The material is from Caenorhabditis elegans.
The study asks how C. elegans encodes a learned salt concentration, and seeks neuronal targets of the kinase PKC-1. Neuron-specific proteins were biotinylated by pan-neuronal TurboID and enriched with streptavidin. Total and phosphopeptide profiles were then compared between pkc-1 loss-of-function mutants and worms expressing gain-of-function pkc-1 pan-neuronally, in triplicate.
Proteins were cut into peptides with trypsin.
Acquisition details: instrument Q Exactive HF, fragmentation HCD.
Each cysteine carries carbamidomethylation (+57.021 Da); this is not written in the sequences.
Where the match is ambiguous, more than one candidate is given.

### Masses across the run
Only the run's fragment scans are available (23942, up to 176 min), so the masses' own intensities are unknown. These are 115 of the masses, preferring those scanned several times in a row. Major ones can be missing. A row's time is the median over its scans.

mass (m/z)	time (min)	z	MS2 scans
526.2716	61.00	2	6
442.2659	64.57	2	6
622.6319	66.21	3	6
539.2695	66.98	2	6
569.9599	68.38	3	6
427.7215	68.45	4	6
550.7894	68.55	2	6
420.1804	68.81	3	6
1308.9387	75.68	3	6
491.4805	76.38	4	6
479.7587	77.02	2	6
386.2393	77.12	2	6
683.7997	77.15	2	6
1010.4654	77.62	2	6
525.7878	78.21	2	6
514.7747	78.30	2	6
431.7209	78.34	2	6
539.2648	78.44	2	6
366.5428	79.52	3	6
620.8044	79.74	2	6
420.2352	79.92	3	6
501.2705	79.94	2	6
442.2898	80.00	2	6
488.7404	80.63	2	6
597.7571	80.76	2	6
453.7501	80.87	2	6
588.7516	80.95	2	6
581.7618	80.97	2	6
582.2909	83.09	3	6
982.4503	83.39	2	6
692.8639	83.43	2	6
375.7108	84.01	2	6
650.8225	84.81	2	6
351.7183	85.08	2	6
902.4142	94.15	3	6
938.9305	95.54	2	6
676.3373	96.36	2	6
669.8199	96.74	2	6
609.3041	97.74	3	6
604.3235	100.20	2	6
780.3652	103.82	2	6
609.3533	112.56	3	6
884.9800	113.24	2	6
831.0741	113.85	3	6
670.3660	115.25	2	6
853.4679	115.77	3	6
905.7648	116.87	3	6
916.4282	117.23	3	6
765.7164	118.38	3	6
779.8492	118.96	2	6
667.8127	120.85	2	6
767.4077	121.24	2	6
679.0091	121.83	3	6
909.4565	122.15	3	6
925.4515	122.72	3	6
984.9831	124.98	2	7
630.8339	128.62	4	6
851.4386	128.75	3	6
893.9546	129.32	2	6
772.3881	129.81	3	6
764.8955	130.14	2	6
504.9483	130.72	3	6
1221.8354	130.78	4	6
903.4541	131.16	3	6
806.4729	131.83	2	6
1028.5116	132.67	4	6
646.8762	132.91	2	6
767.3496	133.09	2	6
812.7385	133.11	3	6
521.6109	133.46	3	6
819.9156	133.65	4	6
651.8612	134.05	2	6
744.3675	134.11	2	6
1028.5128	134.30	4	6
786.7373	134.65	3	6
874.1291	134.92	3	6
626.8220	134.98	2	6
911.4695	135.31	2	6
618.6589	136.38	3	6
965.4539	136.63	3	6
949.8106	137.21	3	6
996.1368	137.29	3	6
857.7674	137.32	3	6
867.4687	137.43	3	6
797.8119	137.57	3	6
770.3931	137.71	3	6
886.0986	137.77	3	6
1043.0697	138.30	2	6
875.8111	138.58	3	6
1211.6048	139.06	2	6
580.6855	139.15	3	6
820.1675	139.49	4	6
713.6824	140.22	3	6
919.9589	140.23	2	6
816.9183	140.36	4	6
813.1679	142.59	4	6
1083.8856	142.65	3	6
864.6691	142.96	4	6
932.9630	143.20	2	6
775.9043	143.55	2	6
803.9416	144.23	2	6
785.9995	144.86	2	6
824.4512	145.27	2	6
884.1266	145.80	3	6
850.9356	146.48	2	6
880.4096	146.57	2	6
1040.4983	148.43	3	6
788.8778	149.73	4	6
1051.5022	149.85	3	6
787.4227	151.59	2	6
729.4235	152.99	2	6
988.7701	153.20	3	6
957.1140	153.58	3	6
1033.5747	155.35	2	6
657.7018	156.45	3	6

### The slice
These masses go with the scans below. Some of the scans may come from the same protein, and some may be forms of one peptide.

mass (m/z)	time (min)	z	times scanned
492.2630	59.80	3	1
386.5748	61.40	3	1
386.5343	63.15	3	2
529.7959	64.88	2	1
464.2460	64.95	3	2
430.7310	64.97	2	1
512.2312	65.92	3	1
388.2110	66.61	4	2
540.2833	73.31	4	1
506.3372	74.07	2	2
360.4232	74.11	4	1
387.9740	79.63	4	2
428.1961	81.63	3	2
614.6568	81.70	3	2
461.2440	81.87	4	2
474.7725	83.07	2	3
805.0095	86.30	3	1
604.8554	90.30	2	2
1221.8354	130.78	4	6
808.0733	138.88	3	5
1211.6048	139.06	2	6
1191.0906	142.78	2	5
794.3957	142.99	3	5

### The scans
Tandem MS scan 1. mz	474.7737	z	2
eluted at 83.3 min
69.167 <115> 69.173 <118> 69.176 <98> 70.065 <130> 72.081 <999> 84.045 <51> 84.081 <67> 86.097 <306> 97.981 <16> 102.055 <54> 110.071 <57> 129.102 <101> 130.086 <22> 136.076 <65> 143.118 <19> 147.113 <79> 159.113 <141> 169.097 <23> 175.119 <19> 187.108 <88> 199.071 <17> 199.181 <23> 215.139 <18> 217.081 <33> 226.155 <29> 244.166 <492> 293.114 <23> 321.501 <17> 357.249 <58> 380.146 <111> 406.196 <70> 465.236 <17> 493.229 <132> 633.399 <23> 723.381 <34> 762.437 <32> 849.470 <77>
Possible peptides:
1) VSEYLIPK | 99%
Protein: Transthyretin-like protein 15 (ttr-15, Q22288)
Peak annotations: {"70.065": "Imm-P", "72.081": "Imm-V", "84.045": "Imm-E-H2O", "84.081": "Imm-K-NH3", "86.097": "Imm-L/I", "102.055": "Imm-E", "129.102": "y1-H2O+", "130.086": "y1-NH3+", "136.076": "Imm-Y", "147.113": "y1+", "159.113": "a2+", "169.097": "b2-H2O+", "187.108": "b2+", "199.071": "int SE-H2O", "217.081": "int SE", "226.155": "y2-H2O+", "244.166": "y2+", "293.114": "int EY", "357.249": "y3+", "380.146": "int SEY", "406.196": "int EYL", "493.229": "int SEYL", "633.399": "y5+", "762.437": "y6+", "849.470": "y7+"}

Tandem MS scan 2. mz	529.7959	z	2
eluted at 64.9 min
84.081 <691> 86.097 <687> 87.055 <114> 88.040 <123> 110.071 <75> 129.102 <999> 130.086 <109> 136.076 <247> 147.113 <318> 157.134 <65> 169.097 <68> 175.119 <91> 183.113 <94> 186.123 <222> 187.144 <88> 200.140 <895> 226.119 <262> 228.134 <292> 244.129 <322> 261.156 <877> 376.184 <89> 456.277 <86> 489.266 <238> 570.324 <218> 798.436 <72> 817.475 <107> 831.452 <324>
Possible peptides:
1) NLDKVIDNK | 99%
Protein: Polyadenylate-binding protein (pab-1, Q9U302)
Peak annotations: {"84.081": "Imm-K-NH3", "86.097": "Imm-L/I", "87.055": "a1+", "88.040": "Imm-D", "129.102": "y1-H2O+", "130.086": "y1-NH3+", "147.113": "y1+", "200.140": "a2+", "228.134": "b2+", "244.129": "y2-NH3+", "261.156": "y2+", "376.184": "y3+", "489.266": "y4+", "570.324": "b5+", "798.436": "b7+", "831.452": "y7+"}

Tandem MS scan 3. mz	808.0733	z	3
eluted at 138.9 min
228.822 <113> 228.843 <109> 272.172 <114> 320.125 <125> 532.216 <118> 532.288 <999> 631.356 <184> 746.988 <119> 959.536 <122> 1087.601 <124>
Possible peptides:
1) FDGALNVDLNEFQTNLVPYPR | 90%
Protein: Tubulin alpha-2 chain (tba-2, P34690) (or a close relative)
Peak annotations: {"272.172": "y2+", "320.125": "b3+", "532.288": "y4+", "631.356": "y5+", "959.536": "y8+", "1087.601": "y9+"}

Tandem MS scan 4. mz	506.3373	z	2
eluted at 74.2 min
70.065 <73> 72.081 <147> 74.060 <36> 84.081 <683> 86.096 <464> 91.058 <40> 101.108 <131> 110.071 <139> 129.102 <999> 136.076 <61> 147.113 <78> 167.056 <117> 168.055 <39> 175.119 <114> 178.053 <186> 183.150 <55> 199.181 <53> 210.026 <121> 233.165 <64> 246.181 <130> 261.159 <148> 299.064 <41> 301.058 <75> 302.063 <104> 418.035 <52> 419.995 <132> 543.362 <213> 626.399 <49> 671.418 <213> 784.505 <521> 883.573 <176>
Possible peptides:
1) KVLQGVVIR | 99%
Protein: Large ribosomal subunit protein uL14 (rpl-23, P48158)
Peak annotations: {"72.081": "Imm-V", "84.081": "Imm-K-NH3", "86.096": "Imm-L/I", "101.108": "a1+", "175.119": "y1+", "543.362": "y5+", "671.418": "y6+", "784.505": "y7+", "883.573": "y8+"}

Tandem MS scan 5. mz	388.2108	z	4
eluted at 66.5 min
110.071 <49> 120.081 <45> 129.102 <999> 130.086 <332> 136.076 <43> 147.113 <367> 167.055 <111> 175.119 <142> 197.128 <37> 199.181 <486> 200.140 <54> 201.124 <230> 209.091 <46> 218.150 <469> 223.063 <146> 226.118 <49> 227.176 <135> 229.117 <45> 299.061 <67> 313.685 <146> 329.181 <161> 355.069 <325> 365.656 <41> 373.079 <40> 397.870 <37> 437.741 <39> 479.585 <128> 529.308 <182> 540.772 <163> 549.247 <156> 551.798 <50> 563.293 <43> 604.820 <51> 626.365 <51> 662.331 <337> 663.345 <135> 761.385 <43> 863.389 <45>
Possible peptides:
1) LLDKYRPESTEAK | 99%
Protein: Large ribosomal subunit protein eL8 (rpl-7A, Q966C6)
Peak annotations: {"129.102": "y1-H2O+", "130.086": "y1-NH3+", "136.076": "Imm-Y", "147.113": "y1+", "199.181": "a2+", "200.140": "y2-H2O+", "201.124": "y2-NH3+", "218.150": "y2+", "227.176": "b2+", "229.117": "int LD", "329.181": "y3-H2O+", "479.585": "y12+++", "540.772": "y9++", "551.798": "b9++", "563.293": "int DKYR", "604.820": "y10++", "662.331": "y11++"}

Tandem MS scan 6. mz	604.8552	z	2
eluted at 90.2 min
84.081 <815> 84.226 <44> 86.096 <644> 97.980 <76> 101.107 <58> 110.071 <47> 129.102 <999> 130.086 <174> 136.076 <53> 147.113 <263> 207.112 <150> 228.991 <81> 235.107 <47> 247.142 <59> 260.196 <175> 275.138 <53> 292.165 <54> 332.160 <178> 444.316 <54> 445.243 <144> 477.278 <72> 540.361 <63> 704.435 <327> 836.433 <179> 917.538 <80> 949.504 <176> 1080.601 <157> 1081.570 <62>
Possible peptides:
1) KYNVPYAIIK | 99%
Protein: Large ribosomal subunit protein eL8 (rpl-7A, Q966C6)
Peak annotations: {"84.081": "Imm-K-NH3", "86.096": "Imm-L/I", "101.107": "a1+", "129.102": "y1-H2O+", "130.086": "y1-NH3+", "136.076": "Imm-Y", "147.113": "y1+", "207.112": "int YA-CO", "235.107": "int YA", "260.196": "y2+", "275.138": "b2-NH3+", "292.165": "b2+", "332.160": "int PYA", "444.316": "y4+", "445.243": "int PYAI", "704.435": "y6+", "836.433": "b7+", "917.538": "y8+", "949.504": "b8+", "1080.601": "y9+"}

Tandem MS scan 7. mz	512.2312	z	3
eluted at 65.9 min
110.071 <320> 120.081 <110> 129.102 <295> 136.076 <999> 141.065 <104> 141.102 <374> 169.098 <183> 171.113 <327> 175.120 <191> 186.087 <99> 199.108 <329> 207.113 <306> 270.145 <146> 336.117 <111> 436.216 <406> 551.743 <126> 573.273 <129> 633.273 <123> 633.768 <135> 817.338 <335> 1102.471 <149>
Possible peptides:
1) TPAYGDLDEHSSSR | 99%
Protein: Transcription elongation factor SPT5 (spt-5, Q21338)
Peak annotations: {"110.071": "Imm-H", "136.076": "Imm-Y", "141.102": "int PA-CO", "169.098": "int PA", "171.113": "a2+", "175.120": "y1+", "199.108": "b2+", "270.145": "b3+", "336.117": "int YGD", "436.216": "y4+", "551.743": "y10++", "573.273": "y5+", "633.273": "y11++", "817.338": "y7+", "1102.471": "y10+"}

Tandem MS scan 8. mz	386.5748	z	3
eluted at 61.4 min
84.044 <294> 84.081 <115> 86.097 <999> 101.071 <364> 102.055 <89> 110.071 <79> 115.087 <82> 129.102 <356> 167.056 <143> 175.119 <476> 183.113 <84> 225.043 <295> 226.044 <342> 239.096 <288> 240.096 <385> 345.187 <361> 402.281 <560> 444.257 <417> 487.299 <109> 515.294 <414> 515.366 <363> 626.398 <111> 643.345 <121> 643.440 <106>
Possible peptides:
1) RSTVAQIVKR | 99%
Protein: ATP synthase subunit alpha, mitochondrial (atp-1, Q9XXK1)
Peak annotations: {"84.044": "Imm-Q-NH3", "84.081": "Imm-K-NH3", "86.097": "Imm-L/I", "101.071": "Imm-Q", "175.119": "y1+", "345.187": "b3+", "402.281": "y3+", "444.257": "b4+", "487.299": "a5+", "515.294": "b5+", "515.366": "y4+", "626.398": "y5-NH3+", "643.345": "b6+"}

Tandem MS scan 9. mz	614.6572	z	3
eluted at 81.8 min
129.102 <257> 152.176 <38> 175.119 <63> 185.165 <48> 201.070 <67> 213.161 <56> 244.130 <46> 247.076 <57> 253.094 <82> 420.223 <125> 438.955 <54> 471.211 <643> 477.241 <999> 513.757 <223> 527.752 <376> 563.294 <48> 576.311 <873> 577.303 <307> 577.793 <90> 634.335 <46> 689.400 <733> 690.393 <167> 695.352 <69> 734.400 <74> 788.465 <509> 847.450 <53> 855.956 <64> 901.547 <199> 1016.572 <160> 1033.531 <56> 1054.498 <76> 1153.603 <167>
Possible peptides:
1) MDKSQVHDIVLVGGSTR | 99%
Protein: Heat shock protein hsp-1 (hsp-1, P09446)
Peak annotations: {"175.119": "y1+", "185.165": "int IV-CO", "213.161": "int IV", "244.130": "int DK", "247.076": "b2+", "253.094": "int HD", "420.223": "y4+", "471.211": "b8++", "477.241": "y5+", "527.752": "b9++", "576.311": "y6+", "689.400": "y7+", "734.400": "y14++", "788.465": "y8+", "847.450": "y16-NH3++", "855.956": "y16++", "901.547": "y9+", "1016.572": "y10+", "1054.498": "b9+"}

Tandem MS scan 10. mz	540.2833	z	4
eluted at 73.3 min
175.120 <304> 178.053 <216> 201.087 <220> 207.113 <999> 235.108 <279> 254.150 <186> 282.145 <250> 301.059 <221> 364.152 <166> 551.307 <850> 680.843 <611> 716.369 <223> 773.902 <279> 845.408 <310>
Possible peptides:
1) EAVAIQSVSGDPSKRDETIR | 90%
Protein: Peptidase M20 dimerisation domain-containing protein (pes-9, O18000)
Peak annotations: {"175.120": "y1+", "201.087": "b2+", "282.145": "b3-H2O+", "551.307": "y9++", "680.843": "y12++", "773.902": "y14++"}

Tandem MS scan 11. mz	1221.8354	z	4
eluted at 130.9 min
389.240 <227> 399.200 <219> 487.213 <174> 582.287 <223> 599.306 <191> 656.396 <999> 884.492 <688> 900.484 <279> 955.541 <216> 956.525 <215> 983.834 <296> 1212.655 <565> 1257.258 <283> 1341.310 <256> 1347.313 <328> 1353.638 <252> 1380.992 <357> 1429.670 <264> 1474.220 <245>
Possible peptides: unassigned

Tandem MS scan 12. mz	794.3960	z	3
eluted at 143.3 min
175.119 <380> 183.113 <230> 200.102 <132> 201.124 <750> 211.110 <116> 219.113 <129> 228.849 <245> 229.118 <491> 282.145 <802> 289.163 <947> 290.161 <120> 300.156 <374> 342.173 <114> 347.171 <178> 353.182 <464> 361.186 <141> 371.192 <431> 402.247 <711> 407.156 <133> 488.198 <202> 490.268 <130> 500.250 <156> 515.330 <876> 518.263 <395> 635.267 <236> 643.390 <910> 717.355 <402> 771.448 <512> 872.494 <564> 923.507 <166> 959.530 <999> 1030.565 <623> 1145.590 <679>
Possible peptides:
1) EVAAFAQFGSDLDASTQQLLNR | 99%
Protein: ATP synthase subunit alpha, mitochondrial (atp-1, Q9XXK1)
Peak annotations: {"175.119": "y1+", "200.102": "int AQ", "201.124": "a2+", "211.110": "b2-H2O+", "219.113": "int AF", "229.118": "b2+", "282.145": "b3-H2O+", "289.163": "y2+", "300.156": "b3+", "347.171": "int FAQ", "353.182": "b4-H2O+", "361.186": "int AAFA", "371.192": "b4+", "402.247": "y3+", "407.156": "int FGSD", "490.268": "a5+", "500.250": "b5-H2O+", "515.330": "y4+", "518.263": "b5+", "643.390": "y5+", "717.355": "b7+", "771.448": "y6+", "872.494": "y7+", "959.530": "y8+", "1030.565": "y9+", "1145.590": "y10+"}

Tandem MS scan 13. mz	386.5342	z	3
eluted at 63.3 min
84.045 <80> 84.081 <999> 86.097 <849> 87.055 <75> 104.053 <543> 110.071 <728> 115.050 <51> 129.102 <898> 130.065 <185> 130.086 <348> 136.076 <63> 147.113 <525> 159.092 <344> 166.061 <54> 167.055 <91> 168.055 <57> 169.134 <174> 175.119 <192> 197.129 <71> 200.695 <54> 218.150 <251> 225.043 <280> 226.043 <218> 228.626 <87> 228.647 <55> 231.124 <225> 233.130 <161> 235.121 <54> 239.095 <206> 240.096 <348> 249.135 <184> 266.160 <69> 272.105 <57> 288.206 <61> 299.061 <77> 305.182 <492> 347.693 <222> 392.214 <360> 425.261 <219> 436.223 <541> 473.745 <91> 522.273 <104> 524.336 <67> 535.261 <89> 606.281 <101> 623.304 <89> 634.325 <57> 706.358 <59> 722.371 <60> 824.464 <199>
Possible peptides:
1) KHWGGGVMSAK | 99%
Protein: Large ribosomal subunit protein eL8 (rpl-7A, Q966C6)
Peak annotations: {"84.081": "Imm-K-NH3", "104.053": "Imm-M", "110.071": "Imm-H", "129.102": "y1-H2O+", "130.086": "y1-NH3+", "147.113": "y1+", "159.092": "Imm-W", "218.150": "y2+", "249.135": "b2-NH3+", "266.160": "b2+", "305.182": "y3+", "436.223": "y4+", "606.281": "b6-NH3+", "623.304": "b6+", "706.358": "y8+", "722.371": "b7+"}

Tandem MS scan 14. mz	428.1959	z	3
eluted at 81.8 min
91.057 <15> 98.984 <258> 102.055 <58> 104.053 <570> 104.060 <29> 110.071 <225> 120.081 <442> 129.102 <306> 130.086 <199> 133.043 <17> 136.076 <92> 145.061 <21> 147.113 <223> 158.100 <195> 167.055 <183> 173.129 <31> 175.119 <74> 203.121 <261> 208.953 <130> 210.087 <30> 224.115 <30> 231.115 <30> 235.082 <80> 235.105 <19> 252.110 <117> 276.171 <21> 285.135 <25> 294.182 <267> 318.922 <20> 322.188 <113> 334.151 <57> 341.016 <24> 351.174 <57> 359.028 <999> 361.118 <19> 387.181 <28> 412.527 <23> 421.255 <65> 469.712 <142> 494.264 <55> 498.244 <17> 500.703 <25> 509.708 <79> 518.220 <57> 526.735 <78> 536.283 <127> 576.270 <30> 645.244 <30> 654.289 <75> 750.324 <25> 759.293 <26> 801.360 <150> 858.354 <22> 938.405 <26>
Possible peptides:
1) MVNHFCAEFK | 99%
Protein: Heat shock protein hsp-1 (hsp-1, P09446)
Peak annotations: {"102.055": "Imm-E", "104.053": "Imm-M", "110.071": "Imm-H", "120.081": "Imm-F", "129.102": "y1-H2O+", "130.086": "y1-NH3+", "133.043": "Imm-C(cam)", "147.113": "y1+", "203.121": "a2+", "224.115": "int NH-CO", "231.115": "b2+", "252.110": "int NH", "276.171": "y2-H2O+", "285.135": "int HF", "294.182": "y2+", "351.174": "int VNH", "361.118": "int CAE", "469.712": "y7++", "494.264": "y4+", "498.244": "int VNHF", "518.220": "y8-NH3++", "526.735": "y8++", "576.270": "y9++", "654.289": "y5+", "801.360": "y6+", "938.405": "y7+"}

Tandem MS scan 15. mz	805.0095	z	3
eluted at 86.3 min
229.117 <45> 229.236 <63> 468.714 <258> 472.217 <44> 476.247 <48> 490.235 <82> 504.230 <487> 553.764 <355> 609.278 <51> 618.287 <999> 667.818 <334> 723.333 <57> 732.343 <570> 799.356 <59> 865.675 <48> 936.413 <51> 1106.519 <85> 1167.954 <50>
Possible peptides: no reliable match

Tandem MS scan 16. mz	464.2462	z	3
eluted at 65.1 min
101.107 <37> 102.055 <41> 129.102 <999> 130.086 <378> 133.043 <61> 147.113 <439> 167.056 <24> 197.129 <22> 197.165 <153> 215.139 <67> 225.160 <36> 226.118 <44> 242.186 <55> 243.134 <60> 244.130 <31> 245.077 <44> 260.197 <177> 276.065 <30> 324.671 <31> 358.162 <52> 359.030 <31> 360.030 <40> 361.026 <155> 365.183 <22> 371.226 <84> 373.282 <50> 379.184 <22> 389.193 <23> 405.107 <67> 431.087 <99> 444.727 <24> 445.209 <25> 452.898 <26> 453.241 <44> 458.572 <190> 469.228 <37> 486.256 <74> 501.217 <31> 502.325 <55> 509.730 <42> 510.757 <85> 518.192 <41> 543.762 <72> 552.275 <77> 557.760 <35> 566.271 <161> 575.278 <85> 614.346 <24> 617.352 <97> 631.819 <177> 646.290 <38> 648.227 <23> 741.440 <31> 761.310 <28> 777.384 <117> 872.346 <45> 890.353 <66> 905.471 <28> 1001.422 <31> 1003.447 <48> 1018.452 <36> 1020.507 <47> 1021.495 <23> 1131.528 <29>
Possible peptides:
1) KIEDKCDEILK | 99%
Protein: Heat shock protein hsp-1 (hsp-1, P09446)
Peak annotations: {"101.107": "a1+", "102.055": "Imm-E", "129.102": "y1-H2O+", "130.086": "y1-NH3+", "133.043": "Imm-C(cam)", "147.113": "y1+", "215.139": "int IE-CO", "225.160": "b2-NH3+", "242.186": "b2+", "243.134": "int IE", "244.130": "int DK", "245.077": "int ED", "260.197": "y2+", "276.065": "int CD", "358.162": "int IED", "371.226": "b3+", "373.282": "y3+", "379.184": "b6-NH3++", "389.193": "y6++", "405.107": "int CDE", "444.727": "y7-NH3++", "445.209": "b7++", "453.241": "y7++", "458.572": "precursor-NH3+++", "469.228": "b4-NH3+", "486.256": "b4+", "501.217": "b8-NH3++", "502.325": "y4+", "509.730": "b8++", "510.757": "y8++", "518.192": "int CDEI", "557.760": "b9-NH3++", "566.271": "b9++", "575.278": "y9++", "614.346": "b5+", "617.352": "y5+", "631.819": "y10++", "777.384": "y6+", "905.471": "y7+", "1001.422": "b8-NH3+", "1018.452": "b8+", "1020.507": "y8+", "1131.528": "b9+"}

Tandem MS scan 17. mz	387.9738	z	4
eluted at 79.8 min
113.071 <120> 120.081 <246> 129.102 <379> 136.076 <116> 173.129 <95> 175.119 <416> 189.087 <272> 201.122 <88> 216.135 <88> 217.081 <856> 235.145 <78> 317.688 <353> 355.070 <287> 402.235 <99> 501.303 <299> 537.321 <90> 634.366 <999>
Possible peptides:
1) SKVSVVSEVPFSKR | 90%
Protein: Large ribosomal subunit protein eL22 (rpl-22, P52819)
Peak annotations: {"120.081": "Imm-F", "175.119": "y1+", "189.087": "int SE-CO", "216.135": "b2+", "217.081": "int SE", "317.688": "y5++", "402.235": "b4+", "501.303": "b5+", "634.366": "y5+"}

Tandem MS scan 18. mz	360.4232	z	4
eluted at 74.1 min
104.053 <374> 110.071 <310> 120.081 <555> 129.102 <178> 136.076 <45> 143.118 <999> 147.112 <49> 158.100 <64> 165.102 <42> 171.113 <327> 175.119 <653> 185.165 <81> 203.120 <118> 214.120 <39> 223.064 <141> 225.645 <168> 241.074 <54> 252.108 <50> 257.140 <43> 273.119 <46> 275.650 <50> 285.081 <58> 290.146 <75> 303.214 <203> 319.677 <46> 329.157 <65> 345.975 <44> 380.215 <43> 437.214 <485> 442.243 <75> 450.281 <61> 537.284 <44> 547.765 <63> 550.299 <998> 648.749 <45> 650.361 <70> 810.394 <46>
Relative to scan 14, this peptide measures about 156.10 Da heavier. Shifted by that mass, divided by the ion's charge: scan 14's y1+ to 303.214 (y2+ here), y2+ to 450.281 (y3+ here), y4+ to 650.361 (y5+ here), y5+ to 810.394 (y6+ here), y7++ to 547.765 (y8++ here).
Possible peptides:
1) MVNHFCAEFKR | 99%
Protein: Heat shock protein hsp-1 (hsp-1, P09446)
Peak annotations: {"104.053": "Imm-M", "110.071": "Imm-H", "120.081": "Imm-F", "175.119": "y1+", "203.120": "a2+", "225.645": "y3++", "303.214": "y2+", "450.281": "y3+", "547.765": "y8++", "650.361": "y5+", "810.394": "y6+"}

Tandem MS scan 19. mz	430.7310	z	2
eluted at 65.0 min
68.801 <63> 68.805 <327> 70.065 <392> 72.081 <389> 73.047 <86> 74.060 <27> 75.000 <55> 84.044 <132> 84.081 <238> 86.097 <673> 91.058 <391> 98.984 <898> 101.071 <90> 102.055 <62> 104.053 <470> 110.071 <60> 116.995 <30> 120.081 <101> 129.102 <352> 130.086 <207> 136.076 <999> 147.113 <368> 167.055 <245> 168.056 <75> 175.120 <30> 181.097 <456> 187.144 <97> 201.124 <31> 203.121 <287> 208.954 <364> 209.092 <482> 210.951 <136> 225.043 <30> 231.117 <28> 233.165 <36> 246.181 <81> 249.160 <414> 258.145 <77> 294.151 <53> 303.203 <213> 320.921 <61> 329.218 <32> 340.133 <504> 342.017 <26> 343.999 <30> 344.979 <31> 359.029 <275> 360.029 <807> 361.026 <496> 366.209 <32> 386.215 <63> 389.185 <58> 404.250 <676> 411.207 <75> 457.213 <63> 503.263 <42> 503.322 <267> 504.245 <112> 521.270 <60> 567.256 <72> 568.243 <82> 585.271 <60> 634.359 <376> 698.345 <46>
Possible peptides:
1) EPMVTGVK | 99%
Protein: ATP synthase subunit alpha, mitochondrial (atp-1, Q9XXK1)
Peak annotations: {"70.065": "Imm-P", "72.081": "Imm-V", "74.060": "Imm-T", "84.044": "Imm-E-H2O", "84.081": "Imm-K-NH3", "102.055": "a1+", "104.053": "Imm-M", "129.102": "y1-H2O+", "130.086": "y1-NH3+", "147.113": "y1+", "209.092": "b2-H2O+", "246.181": "y2+", "258.145": "int VTG", "303.203": "y3+", "340.133": "b3-H2O+", "366.209": "y7++", "389.185": "int MVTG", "404.250": "y4+", "457.213": "b4+", "503.322": "y5+", "634.359": "y6+"}

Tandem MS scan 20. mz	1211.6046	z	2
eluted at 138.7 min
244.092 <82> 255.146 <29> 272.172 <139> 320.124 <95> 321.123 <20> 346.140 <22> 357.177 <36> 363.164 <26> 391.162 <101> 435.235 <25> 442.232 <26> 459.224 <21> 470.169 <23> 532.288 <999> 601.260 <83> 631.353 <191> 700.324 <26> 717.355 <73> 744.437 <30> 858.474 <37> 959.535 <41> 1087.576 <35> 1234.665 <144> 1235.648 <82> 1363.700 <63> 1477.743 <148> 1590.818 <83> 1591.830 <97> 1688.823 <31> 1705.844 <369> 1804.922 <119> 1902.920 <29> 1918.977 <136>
Same neutral mass as scan 3, in a different charge state and at about the same time. The peaks in common include scan 3's b3+, y2+, y4+, y5+ and y8+.
Possible peptides:
1) FDGALNVDLNEFQTNLVPYPR | 99%
Protein: Tubulin alpha-2 chain (tba-2, P34690) (or a close relative)
Peak annotations: {"244.092": "int NE", "255.146": "y2-NH3+", "272.172": "y2+", "320.124": "b3+", "357.177": "int LNE", "363.164": "a4+", "391.162": "b4+", "435.235": "y3+", "442.232": "int LNVD", "532.288": "y4+", "601.260": "b6-NH3+", "631.353": "y5+", "700.324": "b7-NH3+", "717.355": "b7+", "744.437": "y6+", "858.474": "y7+", "959.535": "y8+", "1087.576": "y9+", "1234.665": "y10+", "1363.700": "y11+", "1477.743": "y12+", "1590.818": "y13+", "1591.830": "y13+ isotope", "1688.823": "y14-NH3+", "1705.844": "y14+", "1804.922": "y15+", "1918.977": "y16+"}

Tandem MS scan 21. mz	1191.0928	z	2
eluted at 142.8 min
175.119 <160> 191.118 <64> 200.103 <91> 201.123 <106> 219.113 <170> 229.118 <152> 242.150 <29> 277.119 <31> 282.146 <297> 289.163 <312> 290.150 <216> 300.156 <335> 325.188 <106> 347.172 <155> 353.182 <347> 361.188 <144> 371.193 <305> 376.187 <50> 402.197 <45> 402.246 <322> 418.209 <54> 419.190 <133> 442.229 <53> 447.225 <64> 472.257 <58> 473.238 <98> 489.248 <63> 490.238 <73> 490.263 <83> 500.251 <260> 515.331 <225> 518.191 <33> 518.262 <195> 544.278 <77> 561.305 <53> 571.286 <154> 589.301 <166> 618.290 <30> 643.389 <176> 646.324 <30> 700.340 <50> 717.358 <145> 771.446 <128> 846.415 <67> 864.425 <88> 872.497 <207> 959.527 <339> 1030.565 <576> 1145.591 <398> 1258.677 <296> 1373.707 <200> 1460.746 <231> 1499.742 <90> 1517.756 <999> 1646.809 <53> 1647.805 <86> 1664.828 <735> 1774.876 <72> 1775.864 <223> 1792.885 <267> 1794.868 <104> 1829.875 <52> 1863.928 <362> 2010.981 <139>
The same neutral mass as scan 12, at another charge and at about the same time. Recurring here: scan 12's y3+, y4+, y5+, y6+, y7+, y8+, y9+ and y10+.
Possible peptides:
1) EVAAFAQFGSDLDASTQQLLNR | 99%
Protein: ATP synthase subunit alpha, mitochondrial (atp-1, Q9XXK1)
Peak annotations: {"175.119": "y1+", "191.118": "int AF-CO", "200.103": "int AQ", "201.123": "a2+", "219.113": "int AF", "229.118": "b2+", "242.150": "int QL", "282.146": "b3-H2O+", "289.163": "y2+", "290.150": "int AAF", "300.156": "b3+", "347.172": "int FAQ", "353.182": "b4-H2O+", "361.188": "int AAFA", "371.193": "b4+", "402.246": "y3+", "418.209": "int AFAQ", "500.251": "b5-H2O+", "515.331": "y4+", "518.262": "b5+", "561.305": "a6+", "571.286": "b6-H2O+", "589.301": "b6+", "643.389": "y5+", "717.358": "b7+", "771.446": "y6+", "846.415": "b8-H2O+", "864.425": "b8+", "872.497": "y7+", "959.527": "y8+", "1030.565": "y9+", "1145.591": "y10+", "1258.677": "y11+", "1373.707": "y12+", "1460.746": "y13+", "1499.742": "y14-H2O+", "1517.756": "y14+", "1646.809": "y15-H2O+", "1647.805": "y15-NH3+", "1664.828": "y15+", "1774.876": "y16-H2O+", "1775.864": "y16-NH3+", "1792.885": "y16+", "1863.928": "y17+", "2010.981": "y18+"}

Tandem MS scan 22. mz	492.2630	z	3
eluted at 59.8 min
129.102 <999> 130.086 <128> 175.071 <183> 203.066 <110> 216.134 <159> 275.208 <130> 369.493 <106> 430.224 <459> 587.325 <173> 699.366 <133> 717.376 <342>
Possible peptides:
1) DSVGASKLPTEDKK | 90%
Protein: Peptidase M20 dimerisation domain-containing protein (pes-9, O18000)
Peak annotations: {"129.102": "y1-H2O+", "130.086": "y1-NH3+", "175.071": "a2+", "203.066": "b2+", "216.134": "int SK", "275.208": "y2+", "587.325": "y11++", "699.366": "y6-H2O+", "717.376": "y6+"}

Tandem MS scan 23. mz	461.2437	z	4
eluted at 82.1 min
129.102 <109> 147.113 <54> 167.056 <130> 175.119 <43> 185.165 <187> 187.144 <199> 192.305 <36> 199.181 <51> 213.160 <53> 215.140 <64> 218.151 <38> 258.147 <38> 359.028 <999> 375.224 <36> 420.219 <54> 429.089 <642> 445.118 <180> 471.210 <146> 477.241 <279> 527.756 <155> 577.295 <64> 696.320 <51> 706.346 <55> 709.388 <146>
Same neutral mass as scan 9, in a different charge state and at about the same time. Recurring here: that scan's b8++, b9++, y1+, y4+ and y5+.
Possible peptides:
1) MDKSQVHDIVLVGGSTR | 90%
Protein: Heat shock protein hsp-1 (hsp-1, P09446)
Peak annotations: {"175.119": "y1+", "420.219": "y4+", "471.210": "b8++", "477.241": "y5+", "527.756": "b9++"}

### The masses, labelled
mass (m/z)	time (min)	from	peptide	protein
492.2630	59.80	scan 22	DSVGASKLPTEDKK	pes-9
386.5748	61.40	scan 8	RSTVAQIVKR	atp-1
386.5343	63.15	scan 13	KHWGGGVMSAK	rpl-7A
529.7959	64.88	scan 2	NLDKVIDNK	pab-1
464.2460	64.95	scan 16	KIEDKCDEILK	hsp-1
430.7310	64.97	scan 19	EPMVTGVK	atp-1
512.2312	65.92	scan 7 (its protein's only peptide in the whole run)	TPAYGDLDEHSSSR	spt-5 (rests on one peptide)
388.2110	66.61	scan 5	LLDKYRPESTEAK	rpl-7A
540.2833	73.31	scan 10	EAVAIQSVSGDPSKRDETIR	pes-9
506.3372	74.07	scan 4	KVLQGVVIR	rpl-23
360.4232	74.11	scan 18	MVNHFCAEFKR	hsp-1
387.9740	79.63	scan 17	SKVSVVSEVPFSKR	rpl-22
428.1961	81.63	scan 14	MVNHFCAEFK	hsp-1
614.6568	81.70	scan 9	MDKSQVHDIVLVGGSTR	hsp-1
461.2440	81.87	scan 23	MDKSQVHDIVLVGGSTR	hsp-1
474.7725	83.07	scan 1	VSEYLIPK	ttr-15
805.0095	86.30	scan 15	not assigned	-
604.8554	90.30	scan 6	KYNVPYAIIK	rpl-7A
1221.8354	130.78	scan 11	not assigned	-
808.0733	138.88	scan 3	FDGALNVDLNEFQTNLVPYPR	tba-2 (or a close relative)
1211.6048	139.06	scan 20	FDGALNVDLNEFQTNLVPYPR	tba-2 (or a close relative)
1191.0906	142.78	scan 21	EVAAFAQFGSDLDASTQQLLNR	atp-1
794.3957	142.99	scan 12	EVAAFAQFGSDLDASTQQLLNR	atp-1

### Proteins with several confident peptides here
- Scans 5, 6 and 13: 3 peptides of Large ribosomal subunit protein eL8 (rpl-7A, Q966C6). These scans cover residues 99-111, 177-186 and 236-246 of its 265 residues.
- Scans 8, 12, 19 and 21: 3 peptides of ATP synthase subunit alpha, mitochondrial (atp-1, Q9XXK1). These scans cover residues 172-179, 238-247 and 427-448 of its 538 residues.
- Scans 9, 14, 16, 18 and 23: 4 peptides of Heat shock protein hsp-1 (hsp-1, P09446). These scans cover residues 238-248, 327-343 and 570-580 of its 640 residues.
- Scans 10 and 22: 2 peptides of Peptidase M20 dimerisation domain-containing protein (pes-9, O18000). These scans cover residues 25-44 and 289-302 of its 473 residues.